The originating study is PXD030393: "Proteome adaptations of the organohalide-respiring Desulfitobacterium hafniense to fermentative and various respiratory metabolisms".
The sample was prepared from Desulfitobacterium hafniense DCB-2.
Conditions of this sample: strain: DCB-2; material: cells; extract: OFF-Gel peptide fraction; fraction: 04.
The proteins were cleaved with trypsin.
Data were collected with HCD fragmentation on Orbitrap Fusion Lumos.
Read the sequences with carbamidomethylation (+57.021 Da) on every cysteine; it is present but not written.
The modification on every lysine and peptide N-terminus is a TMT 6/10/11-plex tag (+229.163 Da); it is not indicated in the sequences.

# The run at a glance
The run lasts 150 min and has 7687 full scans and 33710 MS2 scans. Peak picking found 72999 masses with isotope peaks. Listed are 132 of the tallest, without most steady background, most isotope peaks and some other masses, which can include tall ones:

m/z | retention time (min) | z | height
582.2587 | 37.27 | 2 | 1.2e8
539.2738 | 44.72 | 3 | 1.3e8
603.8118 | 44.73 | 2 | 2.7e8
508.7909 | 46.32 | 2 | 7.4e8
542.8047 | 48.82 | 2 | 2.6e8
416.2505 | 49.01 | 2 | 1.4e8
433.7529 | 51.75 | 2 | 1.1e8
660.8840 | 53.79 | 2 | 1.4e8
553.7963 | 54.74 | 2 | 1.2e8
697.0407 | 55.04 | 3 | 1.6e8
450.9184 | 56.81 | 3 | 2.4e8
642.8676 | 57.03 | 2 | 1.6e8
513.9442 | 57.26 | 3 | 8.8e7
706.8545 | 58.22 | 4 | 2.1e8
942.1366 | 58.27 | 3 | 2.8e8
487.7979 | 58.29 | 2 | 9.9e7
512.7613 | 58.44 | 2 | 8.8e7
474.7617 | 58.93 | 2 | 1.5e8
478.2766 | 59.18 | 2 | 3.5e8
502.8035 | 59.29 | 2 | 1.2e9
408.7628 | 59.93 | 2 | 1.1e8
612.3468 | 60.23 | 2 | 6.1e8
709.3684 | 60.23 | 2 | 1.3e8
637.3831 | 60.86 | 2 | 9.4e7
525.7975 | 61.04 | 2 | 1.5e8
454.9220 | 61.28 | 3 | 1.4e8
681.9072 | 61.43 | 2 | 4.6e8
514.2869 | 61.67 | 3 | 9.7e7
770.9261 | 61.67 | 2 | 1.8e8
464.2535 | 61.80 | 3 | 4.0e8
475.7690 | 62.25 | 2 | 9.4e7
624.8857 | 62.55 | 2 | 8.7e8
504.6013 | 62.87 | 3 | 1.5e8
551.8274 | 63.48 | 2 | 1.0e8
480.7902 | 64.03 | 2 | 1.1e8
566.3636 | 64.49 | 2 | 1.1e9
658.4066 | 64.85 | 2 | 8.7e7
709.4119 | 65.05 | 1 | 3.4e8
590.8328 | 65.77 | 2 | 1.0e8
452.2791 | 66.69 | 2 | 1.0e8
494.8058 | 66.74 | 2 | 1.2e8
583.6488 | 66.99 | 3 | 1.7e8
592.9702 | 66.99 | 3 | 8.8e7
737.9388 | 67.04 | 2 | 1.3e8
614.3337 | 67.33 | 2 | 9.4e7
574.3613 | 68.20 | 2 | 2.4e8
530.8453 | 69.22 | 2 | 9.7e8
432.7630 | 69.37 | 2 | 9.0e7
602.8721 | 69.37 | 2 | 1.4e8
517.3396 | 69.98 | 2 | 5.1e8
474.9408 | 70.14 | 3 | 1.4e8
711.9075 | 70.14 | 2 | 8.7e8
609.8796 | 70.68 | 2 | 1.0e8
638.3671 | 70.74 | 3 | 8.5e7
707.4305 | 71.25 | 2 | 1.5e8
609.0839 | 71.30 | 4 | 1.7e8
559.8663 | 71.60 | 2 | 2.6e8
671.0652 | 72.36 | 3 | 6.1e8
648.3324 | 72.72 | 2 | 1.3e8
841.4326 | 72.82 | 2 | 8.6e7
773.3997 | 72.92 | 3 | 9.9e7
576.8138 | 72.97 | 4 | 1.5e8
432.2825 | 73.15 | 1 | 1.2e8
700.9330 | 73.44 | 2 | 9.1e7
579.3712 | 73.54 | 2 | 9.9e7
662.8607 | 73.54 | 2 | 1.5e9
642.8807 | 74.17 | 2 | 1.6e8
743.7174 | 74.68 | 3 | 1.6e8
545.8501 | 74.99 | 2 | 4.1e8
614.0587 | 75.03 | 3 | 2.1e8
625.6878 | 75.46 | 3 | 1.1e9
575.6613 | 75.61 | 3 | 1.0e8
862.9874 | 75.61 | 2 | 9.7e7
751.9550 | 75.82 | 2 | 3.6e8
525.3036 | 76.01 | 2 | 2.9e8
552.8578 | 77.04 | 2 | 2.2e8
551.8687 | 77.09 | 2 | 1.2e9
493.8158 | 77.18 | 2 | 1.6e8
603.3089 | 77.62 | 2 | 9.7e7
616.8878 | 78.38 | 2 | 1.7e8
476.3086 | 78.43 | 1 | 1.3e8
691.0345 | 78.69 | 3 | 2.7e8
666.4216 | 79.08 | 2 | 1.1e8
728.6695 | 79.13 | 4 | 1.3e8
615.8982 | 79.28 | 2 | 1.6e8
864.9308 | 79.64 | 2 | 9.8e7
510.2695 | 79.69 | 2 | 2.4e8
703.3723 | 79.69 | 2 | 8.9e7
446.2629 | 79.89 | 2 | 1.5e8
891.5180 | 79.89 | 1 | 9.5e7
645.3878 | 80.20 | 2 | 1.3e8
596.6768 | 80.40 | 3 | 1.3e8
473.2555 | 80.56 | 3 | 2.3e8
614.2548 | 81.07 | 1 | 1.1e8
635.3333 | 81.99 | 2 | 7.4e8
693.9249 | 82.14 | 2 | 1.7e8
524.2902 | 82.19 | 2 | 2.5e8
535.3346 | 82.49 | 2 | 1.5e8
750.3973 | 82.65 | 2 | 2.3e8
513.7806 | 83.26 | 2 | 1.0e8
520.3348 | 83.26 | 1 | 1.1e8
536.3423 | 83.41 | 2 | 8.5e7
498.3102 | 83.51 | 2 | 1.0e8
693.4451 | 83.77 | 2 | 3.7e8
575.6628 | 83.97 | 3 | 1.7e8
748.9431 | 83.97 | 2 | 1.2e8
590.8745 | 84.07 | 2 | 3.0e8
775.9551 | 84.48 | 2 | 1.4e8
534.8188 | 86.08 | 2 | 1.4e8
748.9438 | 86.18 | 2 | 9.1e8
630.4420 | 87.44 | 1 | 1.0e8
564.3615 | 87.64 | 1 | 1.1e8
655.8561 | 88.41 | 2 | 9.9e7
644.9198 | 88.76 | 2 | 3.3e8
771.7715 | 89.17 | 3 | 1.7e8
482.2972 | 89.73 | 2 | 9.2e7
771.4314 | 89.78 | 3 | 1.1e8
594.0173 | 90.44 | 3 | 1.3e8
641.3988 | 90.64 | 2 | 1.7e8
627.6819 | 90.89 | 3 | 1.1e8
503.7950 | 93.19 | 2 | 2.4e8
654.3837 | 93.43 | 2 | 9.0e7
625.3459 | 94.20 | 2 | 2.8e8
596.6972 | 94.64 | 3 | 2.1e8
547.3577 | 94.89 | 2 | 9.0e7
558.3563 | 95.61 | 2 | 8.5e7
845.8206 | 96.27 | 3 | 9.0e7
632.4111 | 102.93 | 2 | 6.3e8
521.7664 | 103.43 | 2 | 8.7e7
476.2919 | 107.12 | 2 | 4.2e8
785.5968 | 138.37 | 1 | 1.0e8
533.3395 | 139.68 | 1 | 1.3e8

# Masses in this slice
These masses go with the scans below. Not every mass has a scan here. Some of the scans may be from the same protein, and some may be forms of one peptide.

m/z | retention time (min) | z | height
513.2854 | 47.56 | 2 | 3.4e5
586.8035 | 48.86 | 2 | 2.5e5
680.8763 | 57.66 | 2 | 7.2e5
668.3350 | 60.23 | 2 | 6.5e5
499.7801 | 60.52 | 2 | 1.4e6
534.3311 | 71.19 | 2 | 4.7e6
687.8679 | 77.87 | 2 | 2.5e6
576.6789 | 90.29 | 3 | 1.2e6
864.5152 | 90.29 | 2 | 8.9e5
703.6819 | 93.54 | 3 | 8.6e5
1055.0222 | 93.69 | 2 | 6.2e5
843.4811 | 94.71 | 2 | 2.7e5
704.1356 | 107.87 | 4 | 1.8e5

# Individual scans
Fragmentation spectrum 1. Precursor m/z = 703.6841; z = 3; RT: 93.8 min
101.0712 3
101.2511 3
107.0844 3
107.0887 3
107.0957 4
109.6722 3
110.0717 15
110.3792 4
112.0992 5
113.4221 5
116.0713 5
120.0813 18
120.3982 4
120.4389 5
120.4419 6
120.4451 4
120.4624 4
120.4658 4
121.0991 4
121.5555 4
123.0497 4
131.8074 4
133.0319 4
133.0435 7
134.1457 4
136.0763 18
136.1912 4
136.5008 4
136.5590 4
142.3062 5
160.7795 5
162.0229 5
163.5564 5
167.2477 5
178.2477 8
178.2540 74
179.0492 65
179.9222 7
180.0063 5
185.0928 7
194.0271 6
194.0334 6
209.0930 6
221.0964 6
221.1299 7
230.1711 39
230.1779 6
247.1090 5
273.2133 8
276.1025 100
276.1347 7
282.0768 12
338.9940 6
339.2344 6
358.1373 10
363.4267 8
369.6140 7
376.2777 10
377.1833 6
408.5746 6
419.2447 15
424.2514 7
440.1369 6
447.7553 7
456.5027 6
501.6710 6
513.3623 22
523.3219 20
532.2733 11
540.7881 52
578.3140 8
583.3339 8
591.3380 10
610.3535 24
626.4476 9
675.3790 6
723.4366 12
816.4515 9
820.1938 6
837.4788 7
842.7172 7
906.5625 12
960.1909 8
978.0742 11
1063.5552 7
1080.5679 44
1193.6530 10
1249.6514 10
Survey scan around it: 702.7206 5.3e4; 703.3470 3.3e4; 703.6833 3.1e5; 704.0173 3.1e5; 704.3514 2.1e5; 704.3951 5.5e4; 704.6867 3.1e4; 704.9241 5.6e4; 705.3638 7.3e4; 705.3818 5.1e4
Annotation: y1 (179.0492) | y2 (276.1025) | b2 (424.2514) | b3 (523.3219) | b4 (610.3535) | b5 (723.4366) | b6 (837.4788) | b6++ (419.2447) | b7++ (447.7553) | b9 (1080.5679) | b9++ (540.7881) | b10 (1193.6530) | b9-NH3++ (532.2733) | a1 (339.2344) | FQ internal (276.1347) | NGAD internal (358.1373) | TFQ internal (377.1833) | Imm-Q (101.0712) | Imm-H (110.0717) | Imm-F (120.0813) | Imm-C(cam) (133.0435) | Imm-Y (136.0763) | cleaved tag (230.1711)
Peptide candidates:
1. HGVSINGADIYTTFQPC (99%)

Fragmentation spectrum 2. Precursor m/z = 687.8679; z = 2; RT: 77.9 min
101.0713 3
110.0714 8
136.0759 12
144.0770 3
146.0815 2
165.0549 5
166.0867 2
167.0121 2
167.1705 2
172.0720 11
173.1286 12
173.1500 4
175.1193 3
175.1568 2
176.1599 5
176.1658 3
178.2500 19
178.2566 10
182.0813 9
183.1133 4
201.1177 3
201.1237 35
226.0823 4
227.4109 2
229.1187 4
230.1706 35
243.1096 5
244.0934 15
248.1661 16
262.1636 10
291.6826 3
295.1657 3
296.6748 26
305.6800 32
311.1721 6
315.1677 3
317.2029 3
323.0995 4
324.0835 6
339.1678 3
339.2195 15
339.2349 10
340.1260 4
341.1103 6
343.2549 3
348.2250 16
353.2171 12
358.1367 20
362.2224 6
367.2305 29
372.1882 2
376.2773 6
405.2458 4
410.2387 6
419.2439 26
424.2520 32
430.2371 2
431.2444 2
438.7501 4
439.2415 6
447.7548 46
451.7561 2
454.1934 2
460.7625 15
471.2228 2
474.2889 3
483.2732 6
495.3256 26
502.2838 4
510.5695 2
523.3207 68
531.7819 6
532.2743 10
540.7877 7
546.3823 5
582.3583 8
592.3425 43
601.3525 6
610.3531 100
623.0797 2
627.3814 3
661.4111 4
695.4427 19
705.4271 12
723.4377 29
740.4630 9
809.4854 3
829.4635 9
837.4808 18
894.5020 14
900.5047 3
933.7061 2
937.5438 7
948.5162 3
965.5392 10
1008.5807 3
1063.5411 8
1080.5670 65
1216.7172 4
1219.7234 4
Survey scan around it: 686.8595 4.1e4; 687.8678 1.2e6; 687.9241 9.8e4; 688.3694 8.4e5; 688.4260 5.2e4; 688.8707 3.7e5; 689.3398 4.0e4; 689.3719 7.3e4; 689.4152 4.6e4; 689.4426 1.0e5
Against scan 1, this peptide measures about 734.31 Da lighter. The peaks in common include scan 1's b3, b4, b5, b6, b6++, b7++, b9 and b9++.
Annotation: y1 (182.0813) | y2 (295.1657) | b1 (367.2305) | b2 (424.2520) | b3 (523.3207) | b4 (610.3531) | b5 (723.4377) | b5++ (362.2224) | b6 (837.4808) | b6++ (419.2439) | b7 (894.5020) | b7++ (447.7548) | b8 (965.5392) | b8++ (483.2732) | b9 (1080.5670) | b9++ (540.7877) | b4-H2O (592.3425) | b5-H2O (705.4271) | b5-H2O++ (353.2171) | b6-H2O++ (410.2387) | b7-H2O++ (438.7501) | b7-NH3++ (439.2415) | b8-NH3 (948.5162) | b9-NH3 (1063.5411) | b9-H2O++ (531.7819) | b9-NH3++ (532.2743) | a1 (339.2349) | a3 (495.3256) | a4 (582.3583) | a5 (695.4427) | a6 (809.4854) | a8 (937.5438) | NG-CO internal (144.0770) | NG internal (172.0720) | SI-CO internal (173.1286) | SI-H2O internal (183.1133) | SI internal (201.1237) | DI internal (229.1187) | NGA internal (243.1096) | GAD internal (244.0934) | SIN internal (315.1677) | NGAD internal (358.1367) | SING internal (372.1882) | Imm-H (110.0714) | Imm-Y (136.0759) | cleaved tag (230.1706)
Peptide candidates:
1. HGVSINGADIY (99%)

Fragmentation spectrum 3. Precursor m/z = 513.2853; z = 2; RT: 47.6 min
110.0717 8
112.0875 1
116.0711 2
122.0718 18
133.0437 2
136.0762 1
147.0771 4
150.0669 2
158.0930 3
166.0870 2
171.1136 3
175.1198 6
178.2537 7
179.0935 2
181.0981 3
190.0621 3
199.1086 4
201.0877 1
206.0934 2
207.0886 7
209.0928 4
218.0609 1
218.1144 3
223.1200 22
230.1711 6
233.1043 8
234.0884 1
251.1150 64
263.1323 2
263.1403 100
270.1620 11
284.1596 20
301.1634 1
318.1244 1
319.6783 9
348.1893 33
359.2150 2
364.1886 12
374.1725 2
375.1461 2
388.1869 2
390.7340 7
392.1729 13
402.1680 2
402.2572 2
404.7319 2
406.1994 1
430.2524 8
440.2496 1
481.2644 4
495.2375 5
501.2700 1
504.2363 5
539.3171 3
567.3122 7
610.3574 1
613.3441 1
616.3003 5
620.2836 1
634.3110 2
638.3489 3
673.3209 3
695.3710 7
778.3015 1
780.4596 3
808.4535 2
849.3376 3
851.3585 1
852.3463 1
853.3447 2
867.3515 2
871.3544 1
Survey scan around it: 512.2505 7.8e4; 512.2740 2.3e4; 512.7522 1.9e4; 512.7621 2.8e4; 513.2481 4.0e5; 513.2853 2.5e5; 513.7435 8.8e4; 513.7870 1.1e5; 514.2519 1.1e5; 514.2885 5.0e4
Annotation: y1 (147.0771) | y2 (218.1144) | b1 (359.2150) | b2 (430.2524) | b3 (567.3122) | b4 (638.3489) | b4++ (319.6783) | b5 (695.3710) | b5++ (348.1893) | b6 (808.4535) | b6++ (404.7319) | b7++ (440.2496) | y2-NH3 (201.0877) | a2 (402.2572) | a3 (539.3171) | a4 (610.3574) | a6 (780.4596) | Imm-H (110.0717) | cleaved tag (230.1711)
Peptide candidates:
1. EAHAGLAQ (99%)

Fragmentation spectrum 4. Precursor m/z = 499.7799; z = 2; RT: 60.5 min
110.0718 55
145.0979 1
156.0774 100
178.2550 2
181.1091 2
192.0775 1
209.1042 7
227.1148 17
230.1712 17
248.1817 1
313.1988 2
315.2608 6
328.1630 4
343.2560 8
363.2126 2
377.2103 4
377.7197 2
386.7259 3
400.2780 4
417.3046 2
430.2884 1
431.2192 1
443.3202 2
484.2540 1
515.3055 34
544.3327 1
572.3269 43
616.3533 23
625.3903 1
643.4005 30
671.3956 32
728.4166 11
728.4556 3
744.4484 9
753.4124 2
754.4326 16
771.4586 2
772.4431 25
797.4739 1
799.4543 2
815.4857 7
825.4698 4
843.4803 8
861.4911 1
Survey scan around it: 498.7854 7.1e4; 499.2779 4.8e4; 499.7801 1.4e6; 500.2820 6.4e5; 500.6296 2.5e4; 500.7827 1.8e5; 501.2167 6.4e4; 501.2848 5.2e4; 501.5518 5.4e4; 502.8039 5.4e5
Annotation: no ion series assigned
Peptide candidates: not identified

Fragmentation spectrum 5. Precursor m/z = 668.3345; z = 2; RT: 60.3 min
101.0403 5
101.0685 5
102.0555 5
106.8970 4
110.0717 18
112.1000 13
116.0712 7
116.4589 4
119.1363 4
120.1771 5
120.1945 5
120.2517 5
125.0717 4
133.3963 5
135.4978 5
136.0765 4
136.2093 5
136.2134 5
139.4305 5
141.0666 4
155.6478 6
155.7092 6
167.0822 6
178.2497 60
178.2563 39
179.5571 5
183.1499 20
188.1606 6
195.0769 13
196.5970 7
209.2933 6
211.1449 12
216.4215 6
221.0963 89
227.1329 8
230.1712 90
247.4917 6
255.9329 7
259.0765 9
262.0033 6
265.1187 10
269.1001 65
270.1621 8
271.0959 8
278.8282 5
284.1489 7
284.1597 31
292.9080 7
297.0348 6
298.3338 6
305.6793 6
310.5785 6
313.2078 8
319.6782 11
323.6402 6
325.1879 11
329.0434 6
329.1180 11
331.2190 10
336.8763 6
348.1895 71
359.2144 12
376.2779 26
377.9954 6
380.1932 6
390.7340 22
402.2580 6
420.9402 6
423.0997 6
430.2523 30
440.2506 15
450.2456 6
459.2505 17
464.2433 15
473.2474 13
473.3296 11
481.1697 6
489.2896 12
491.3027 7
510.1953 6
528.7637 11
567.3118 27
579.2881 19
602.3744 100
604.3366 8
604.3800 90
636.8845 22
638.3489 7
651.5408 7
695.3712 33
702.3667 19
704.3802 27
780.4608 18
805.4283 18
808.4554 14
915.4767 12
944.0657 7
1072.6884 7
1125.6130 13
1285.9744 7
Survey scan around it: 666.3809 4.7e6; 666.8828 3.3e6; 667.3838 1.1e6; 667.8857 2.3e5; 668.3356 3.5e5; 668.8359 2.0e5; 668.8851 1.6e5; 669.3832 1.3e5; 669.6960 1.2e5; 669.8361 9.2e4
Relative to scan 3, the neutral mass is about 310.10 Da heavier. Recurring here: that scan's b1, b2, b3, b4, b5, b5++, b6 and b7++.
Annotation: y2 (329.1180) | b1 (359.2144) | b2 (430.2523) | b3 (567.3118) | b4 (638.3489) | b5 (695.3712) | b5++ (348.1895) | b6 (808.4554) | b7++ (440.2506) | y2-CH4SO (265.1187) | a1 (331.2190) | a2 (402.2580) | a6 (780.4608) | Imm-E (102.0555) | Imm-H (110.0717) | Imm-Y (136.0765) | cleaved tag (230.1712)
Peptide candidates:
1. EAHAGLAQM[+15.9949]Y (99%)

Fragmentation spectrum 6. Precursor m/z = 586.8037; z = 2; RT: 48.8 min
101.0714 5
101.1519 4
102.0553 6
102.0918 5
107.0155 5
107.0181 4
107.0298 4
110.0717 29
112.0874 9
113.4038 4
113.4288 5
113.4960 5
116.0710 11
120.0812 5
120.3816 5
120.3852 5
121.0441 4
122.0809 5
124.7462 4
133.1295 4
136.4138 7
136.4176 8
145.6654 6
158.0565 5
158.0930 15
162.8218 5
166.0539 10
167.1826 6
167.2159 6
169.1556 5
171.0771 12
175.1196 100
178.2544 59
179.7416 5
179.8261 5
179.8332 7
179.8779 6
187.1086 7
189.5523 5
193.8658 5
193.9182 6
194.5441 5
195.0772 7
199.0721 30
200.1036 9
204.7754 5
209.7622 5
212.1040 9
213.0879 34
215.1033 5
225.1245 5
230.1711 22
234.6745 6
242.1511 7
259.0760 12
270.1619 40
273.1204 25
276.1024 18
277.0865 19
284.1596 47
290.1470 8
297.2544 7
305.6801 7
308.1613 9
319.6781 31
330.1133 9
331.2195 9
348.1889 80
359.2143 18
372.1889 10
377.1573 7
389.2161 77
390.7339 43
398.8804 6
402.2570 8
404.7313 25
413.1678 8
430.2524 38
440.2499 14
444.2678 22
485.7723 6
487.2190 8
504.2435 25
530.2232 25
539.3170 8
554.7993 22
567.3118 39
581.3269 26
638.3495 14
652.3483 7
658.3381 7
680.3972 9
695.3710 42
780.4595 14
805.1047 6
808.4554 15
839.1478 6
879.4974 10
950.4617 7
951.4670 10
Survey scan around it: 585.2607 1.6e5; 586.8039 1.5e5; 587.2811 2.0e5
Compared with scan 5, the neutral mass is about 163.06 Da lighter. The peaks in common include that scan's b1, b2, b3, b4, b5, b5++, b6 and b7++. Moved by the same mass: that scan's y2 to 166.0539 (y1 here).
Annotation: y1 (166.0539) | b1 (359.2143) | b2 (430.2524) | b3 (567.3118) | b4 (638.3495) | b4++ (319.6781) | b5 (695.3710) | b5++ (348.1889) | b6 (808.4554) | b6++ (404.7313) | b7 (879.4974) | b7++ (440.2499) | y2-H2O (276.1024) | y2-NH3 (277.0865) | a1 (331.2195) | a2 (402.2570) | a3 (539.3170) | a6 (780.4595) | AGL internal (242.1511) | Imm-Q (101.0714) | Imm-E (102.0553) | Imm-H (110.0717) | cleaved tag (230.1711)
Peptide candidates:
1. EAHAGLAQM[+15.9949] (99%)

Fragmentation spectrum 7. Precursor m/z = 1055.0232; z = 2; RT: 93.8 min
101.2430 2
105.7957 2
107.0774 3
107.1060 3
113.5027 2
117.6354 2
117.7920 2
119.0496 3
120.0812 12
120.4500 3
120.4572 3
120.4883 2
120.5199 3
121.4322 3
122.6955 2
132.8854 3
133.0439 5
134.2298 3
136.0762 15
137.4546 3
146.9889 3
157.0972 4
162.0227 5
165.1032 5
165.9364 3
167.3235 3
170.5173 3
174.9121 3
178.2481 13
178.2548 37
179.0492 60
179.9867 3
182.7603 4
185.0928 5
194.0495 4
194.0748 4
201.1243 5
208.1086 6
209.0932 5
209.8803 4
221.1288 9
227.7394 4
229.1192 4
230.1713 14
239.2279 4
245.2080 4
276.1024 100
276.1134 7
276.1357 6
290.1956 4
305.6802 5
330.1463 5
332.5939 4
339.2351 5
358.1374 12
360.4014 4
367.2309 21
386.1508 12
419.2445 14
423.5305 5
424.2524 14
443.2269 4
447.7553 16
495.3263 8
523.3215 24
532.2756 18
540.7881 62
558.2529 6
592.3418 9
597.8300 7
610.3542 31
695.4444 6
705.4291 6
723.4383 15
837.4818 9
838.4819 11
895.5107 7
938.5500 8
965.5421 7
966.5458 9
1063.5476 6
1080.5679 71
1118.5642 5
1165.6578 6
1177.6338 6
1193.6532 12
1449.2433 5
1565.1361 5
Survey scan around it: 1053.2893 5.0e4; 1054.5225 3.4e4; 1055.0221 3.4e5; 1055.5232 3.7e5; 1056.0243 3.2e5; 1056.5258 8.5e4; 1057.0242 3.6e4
Same neutral mass as scan 1, at another charge and at about the same time. Recurring here: that scan's b4, b5, b6, b9, b9++, b10, y1 and y2.
Annotation: y1 (179.0492) | y2 (276.1024) | b1 (367.2309) | b2 (424.2524) | b3 (523.3215) | b4 (610.3542) | b5 (723.4383) | b6 (837.4818) | b8 (965.5421) | b9 (1080.5679) | b9++ (540.7881) | b10 (1193.6532) | y3-H2O (386.1508) | b4-H2O (592.3418) | b5-H2O (705.4291) | b9-NH3 (1063.5476) | b9-NH3++ (532.2756) | a1 (339.2351) | a3 (495.3263) | a5 (695.4444) | a10 (1165.6578) | GV internal (157.0972) | SI internal (201.1243) | DI internal (229.1192) | FQ internal (276.1357) | NGAD internal (358.1374) | Imm-F (120.0812) | Imm-C(cam) (133.0439) | Imm-Y (136.0762) | cleaved tag (230.1713) | b8 isotope (966.5458)
Peptide candidates:
1. HGVSINGADIYTTFQPC (99%)

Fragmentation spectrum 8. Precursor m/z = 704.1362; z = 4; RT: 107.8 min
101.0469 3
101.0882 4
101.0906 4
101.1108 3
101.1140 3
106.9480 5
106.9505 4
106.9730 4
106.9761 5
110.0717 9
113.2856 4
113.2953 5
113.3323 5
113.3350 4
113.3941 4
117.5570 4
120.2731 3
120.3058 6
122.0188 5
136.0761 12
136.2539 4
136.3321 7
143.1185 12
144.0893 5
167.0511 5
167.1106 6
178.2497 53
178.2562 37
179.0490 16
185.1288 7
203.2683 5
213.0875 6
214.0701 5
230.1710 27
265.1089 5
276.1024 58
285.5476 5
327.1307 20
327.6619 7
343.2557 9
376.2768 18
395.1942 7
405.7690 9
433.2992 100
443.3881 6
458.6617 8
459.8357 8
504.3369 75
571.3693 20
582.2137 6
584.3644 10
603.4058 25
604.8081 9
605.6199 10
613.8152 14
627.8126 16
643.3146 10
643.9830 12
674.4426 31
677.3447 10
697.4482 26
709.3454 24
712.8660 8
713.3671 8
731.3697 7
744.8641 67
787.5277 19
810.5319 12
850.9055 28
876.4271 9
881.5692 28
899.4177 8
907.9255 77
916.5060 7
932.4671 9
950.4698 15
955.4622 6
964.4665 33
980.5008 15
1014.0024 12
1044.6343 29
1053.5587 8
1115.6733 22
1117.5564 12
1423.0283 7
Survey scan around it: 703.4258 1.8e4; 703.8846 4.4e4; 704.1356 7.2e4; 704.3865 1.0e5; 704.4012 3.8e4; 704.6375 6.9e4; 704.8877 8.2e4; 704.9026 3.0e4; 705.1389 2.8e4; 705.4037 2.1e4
Annotation: y1 (376.2768) | y2 (433.2992) | y3 (504.3369) | y4 (603.4058) | y5 (674.4426) | y6 (787.5277) | b1 (343.2557) | b3 (571.3693) | b6 (980.5008) | b7 (1117.5564) | b8++ (627.8126) | b9++ (709.3454) | b10++ (744.8641) | b12++ (850.9055) | b13++ (907.9255) | b13+++ (605.6199) | b14++ (964.4665) | b14+++ (643.3146) | b15++ (1014.0024) | b6-CH4SO (916.5060) | b7-CH4SO (1053.5587) | b13-NH3++ (899.4177) | b14-H2O++ (955.4622) | IA internal (185.1288) | PD internal (213.0875) | PDN internal (327.1307) | Imm-H (110.0717) | Imm-Y (136.0761) | cleaved tag (230.1710)
Peptide candidates:
1. ILDFM[+15.9949]DHHYAPDNLVIAVAGK (99%)

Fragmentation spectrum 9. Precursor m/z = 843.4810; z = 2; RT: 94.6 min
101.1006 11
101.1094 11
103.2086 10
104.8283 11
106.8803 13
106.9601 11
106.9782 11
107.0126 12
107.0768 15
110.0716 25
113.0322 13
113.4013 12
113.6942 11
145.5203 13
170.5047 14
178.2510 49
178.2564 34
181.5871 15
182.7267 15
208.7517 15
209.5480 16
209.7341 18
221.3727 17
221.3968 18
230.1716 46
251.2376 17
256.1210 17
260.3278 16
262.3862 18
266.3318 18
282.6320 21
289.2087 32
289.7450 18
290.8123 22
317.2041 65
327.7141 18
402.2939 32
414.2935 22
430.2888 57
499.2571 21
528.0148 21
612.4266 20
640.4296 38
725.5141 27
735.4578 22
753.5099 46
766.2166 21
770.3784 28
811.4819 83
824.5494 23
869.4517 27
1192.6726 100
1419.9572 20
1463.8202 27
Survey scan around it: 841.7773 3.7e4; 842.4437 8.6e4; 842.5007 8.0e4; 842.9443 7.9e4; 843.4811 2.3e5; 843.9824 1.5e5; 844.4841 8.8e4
Annotation: b1 (317.2041) | b2 (430.2888) | b4 (640.4296) | b5 (753.5099) | b6 (824.5494) | y9-CH4SO (869.4517) | y12-CH4SO (1192.6726) | a1 (289.2087) | a2 (402.2939) | a5 (725.5141) | parent-CH4SO++ (811.4819) | cleaved tag (230.1716)
Peptide candidates:
1. SLPLLAPM[+15.9949]SEVAGR (60%)
2. other (40%)

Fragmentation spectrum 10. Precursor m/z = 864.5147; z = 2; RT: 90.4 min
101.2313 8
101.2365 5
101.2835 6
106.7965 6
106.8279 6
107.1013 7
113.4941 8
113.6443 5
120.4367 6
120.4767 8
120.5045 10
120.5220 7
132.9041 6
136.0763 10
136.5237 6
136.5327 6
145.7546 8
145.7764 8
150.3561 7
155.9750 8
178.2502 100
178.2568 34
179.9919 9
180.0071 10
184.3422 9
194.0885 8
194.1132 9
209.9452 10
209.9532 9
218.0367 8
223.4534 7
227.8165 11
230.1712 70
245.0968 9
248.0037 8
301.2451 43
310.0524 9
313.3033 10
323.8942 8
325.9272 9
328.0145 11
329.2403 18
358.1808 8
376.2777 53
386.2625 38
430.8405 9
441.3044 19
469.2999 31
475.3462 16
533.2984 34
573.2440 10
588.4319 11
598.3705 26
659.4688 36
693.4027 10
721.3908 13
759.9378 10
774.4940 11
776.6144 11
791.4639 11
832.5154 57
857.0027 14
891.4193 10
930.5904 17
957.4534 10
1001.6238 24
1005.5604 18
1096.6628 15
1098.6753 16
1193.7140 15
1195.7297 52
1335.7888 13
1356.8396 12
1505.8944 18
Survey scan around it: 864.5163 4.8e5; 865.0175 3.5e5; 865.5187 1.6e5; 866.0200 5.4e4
Annotation: y1 (376.2777) | y2 (475.3462) | y3 (588.4319) | y4 (659.4688) | y5 (774.4940) | y7 (930.5904) | y8 (1001.6238) | y9 (1098.6753) | y10 (1195.7297) | y10++ (598.3705) | b1 (329.2403) | b2 (386.2625) | b3 (533.2984) | y12-CH4SO (1335.7888) | b3-CH4SO (469.2999) | b7-CH4SO (791.4639) | b9-CH4SO (1005.5604) | a1 (301.2451) | parent-CH4SO++ (832.5154) | cleaved tag (230.1712)
Peptide candidates:
1. VGM[+15.9949]PPAGVDALVK (99%)

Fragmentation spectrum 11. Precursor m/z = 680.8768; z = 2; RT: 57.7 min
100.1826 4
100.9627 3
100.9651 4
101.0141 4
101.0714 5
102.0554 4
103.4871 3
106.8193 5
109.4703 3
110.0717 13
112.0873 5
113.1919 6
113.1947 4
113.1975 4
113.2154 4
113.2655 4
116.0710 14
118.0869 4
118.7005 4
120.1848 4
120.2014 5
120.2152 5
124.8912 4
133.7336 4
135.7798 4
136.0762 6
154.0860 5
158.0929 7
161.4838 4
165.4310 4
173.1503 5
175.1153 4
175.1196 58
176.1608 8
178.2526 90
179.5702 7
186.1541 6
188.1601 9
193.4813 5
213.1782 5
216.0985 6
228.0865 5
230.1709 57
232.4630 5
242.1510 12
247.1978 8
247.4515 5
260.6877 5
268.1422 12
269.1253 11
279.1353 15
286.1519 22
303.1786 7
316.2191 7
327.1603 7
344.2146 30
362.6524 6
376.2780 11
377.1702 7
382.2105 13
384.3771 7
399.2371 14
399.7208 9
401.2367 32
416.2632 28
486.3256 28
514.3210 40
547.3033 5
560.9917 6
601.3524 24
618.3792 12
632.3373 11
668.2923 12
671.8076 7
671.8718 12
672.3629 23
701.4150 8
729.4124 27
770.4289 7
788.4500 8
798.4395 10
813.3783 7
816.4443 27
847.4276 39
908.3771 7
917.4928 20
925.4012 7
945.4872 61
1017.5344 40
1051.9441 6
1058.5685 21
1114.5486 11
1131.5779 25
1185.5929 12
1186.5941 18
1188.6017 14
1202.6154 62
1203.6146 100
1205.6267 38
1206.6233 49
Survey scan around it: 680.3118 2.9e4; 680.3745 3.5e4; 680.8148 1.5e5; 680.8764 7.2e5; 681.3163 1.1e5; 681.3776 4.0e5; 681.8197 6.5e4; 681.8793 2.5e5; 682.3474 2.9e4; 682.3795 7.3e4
Annotation: y1 (175.1196) | y2 (303.1786) | y3 (416.2632) | y5 (632.3373) | y7 (847.4276) | y9 (1017.5344) | b1 (344.2146) | b2 (401.2367) | b3 (514.3210) | b4 (601.3524) | b5 (729.4124) | b6 (816.4443) | b7 (945.4872) | b8 (1058.5685) | y1-NH3 (158.0929) | y2-NH3 (286.1519) | y3-NH3 (399.2371) | b6-H2O (798.4395) | a1 (316.2191) | a3 (486.3256) | a5 (701.4150) | a6 (788.4500) | a7 (917.4928) | parent-H2O++ (671.8718) | parent-NH3++ (672.3629) | Imm-Q (101.0714) | Imm-E (102.0554) | Imm-R-NH3 (112.0873) | cleaved tag (230.1709)
Peptide candidates:
1. NGISQSELQR (99%)

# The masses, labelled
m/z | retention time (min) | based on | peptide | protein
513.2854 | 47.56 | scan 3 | EAHAGLAQ | Transcriptional regulator, MerR family (B8FZR9)
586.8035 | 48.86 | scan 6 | EAHAGLAQM[+15.9949] | Transcriptional regulator, MerR family (B8FZR9)
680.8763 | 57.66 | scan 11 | NGISQSELQR | Peptidase M16 domain protein (B8FQZ7)
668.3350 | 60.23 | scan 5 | EAHAGLAQM[+15.9949]Y | Transcriptional regulator, MerR family (B8FZR9)
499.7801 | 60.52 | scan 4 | unassigned | -
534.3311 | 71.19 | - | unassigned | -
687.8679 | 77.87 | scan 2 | HGVSINGADIY | CMP/dCMP deaminase zinc-binding (B8FZ67)
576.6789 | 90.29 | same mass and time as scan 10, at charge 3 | VGM[+15.9949]PPAGVDALVK | Alanine dehydrogenase (B8FRW7)
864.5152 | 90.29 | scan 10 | VGM[+15.9949]PPAGVDALVK | Alanine dehydrogenase (B8FRW7)
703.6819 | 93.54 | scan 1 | HGVSINGADIYTTFQPC | CMP/dCMP deaminase zinc-binding (B8FZ67)
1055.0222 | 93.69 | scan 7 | HGVSINGADIYTTFQPC | CMP/dCMP deaminase zinc-binding (B8FZ67)
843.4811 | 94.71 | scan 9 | SLPLLAPM[+15.9949]SEVAGR (uncertain) | Alanine dehydrogenase (B8FRW7), if the peptide is right
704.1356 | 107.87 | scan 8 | ILDFM[+15.9949]DHHYAPDNLVIAVAGK | Peptidase M16 domain protein (B8FQZ7)

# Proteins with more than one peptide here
- Scans 1, 2 and 7: 2 peptides of CMP/dCMP deaminase zinc-binding (Dhaf_4824, B8FZ67). These scans cover residues 93-109 of its 155 residues.
- Scans 3, 5 and 6: 3 peptides of Transcriptional regulator, MerR family (Dhaf_1083, B8FZR9). These scans cover residues 212-221 of its 254 residues.
- Scans 8 and 11: 2 peptides of Peptidase M16 domain protein (Dhaf_3667, B8FQZ7). These scans cover residues 171-191 and 325-334 of its 424 residues.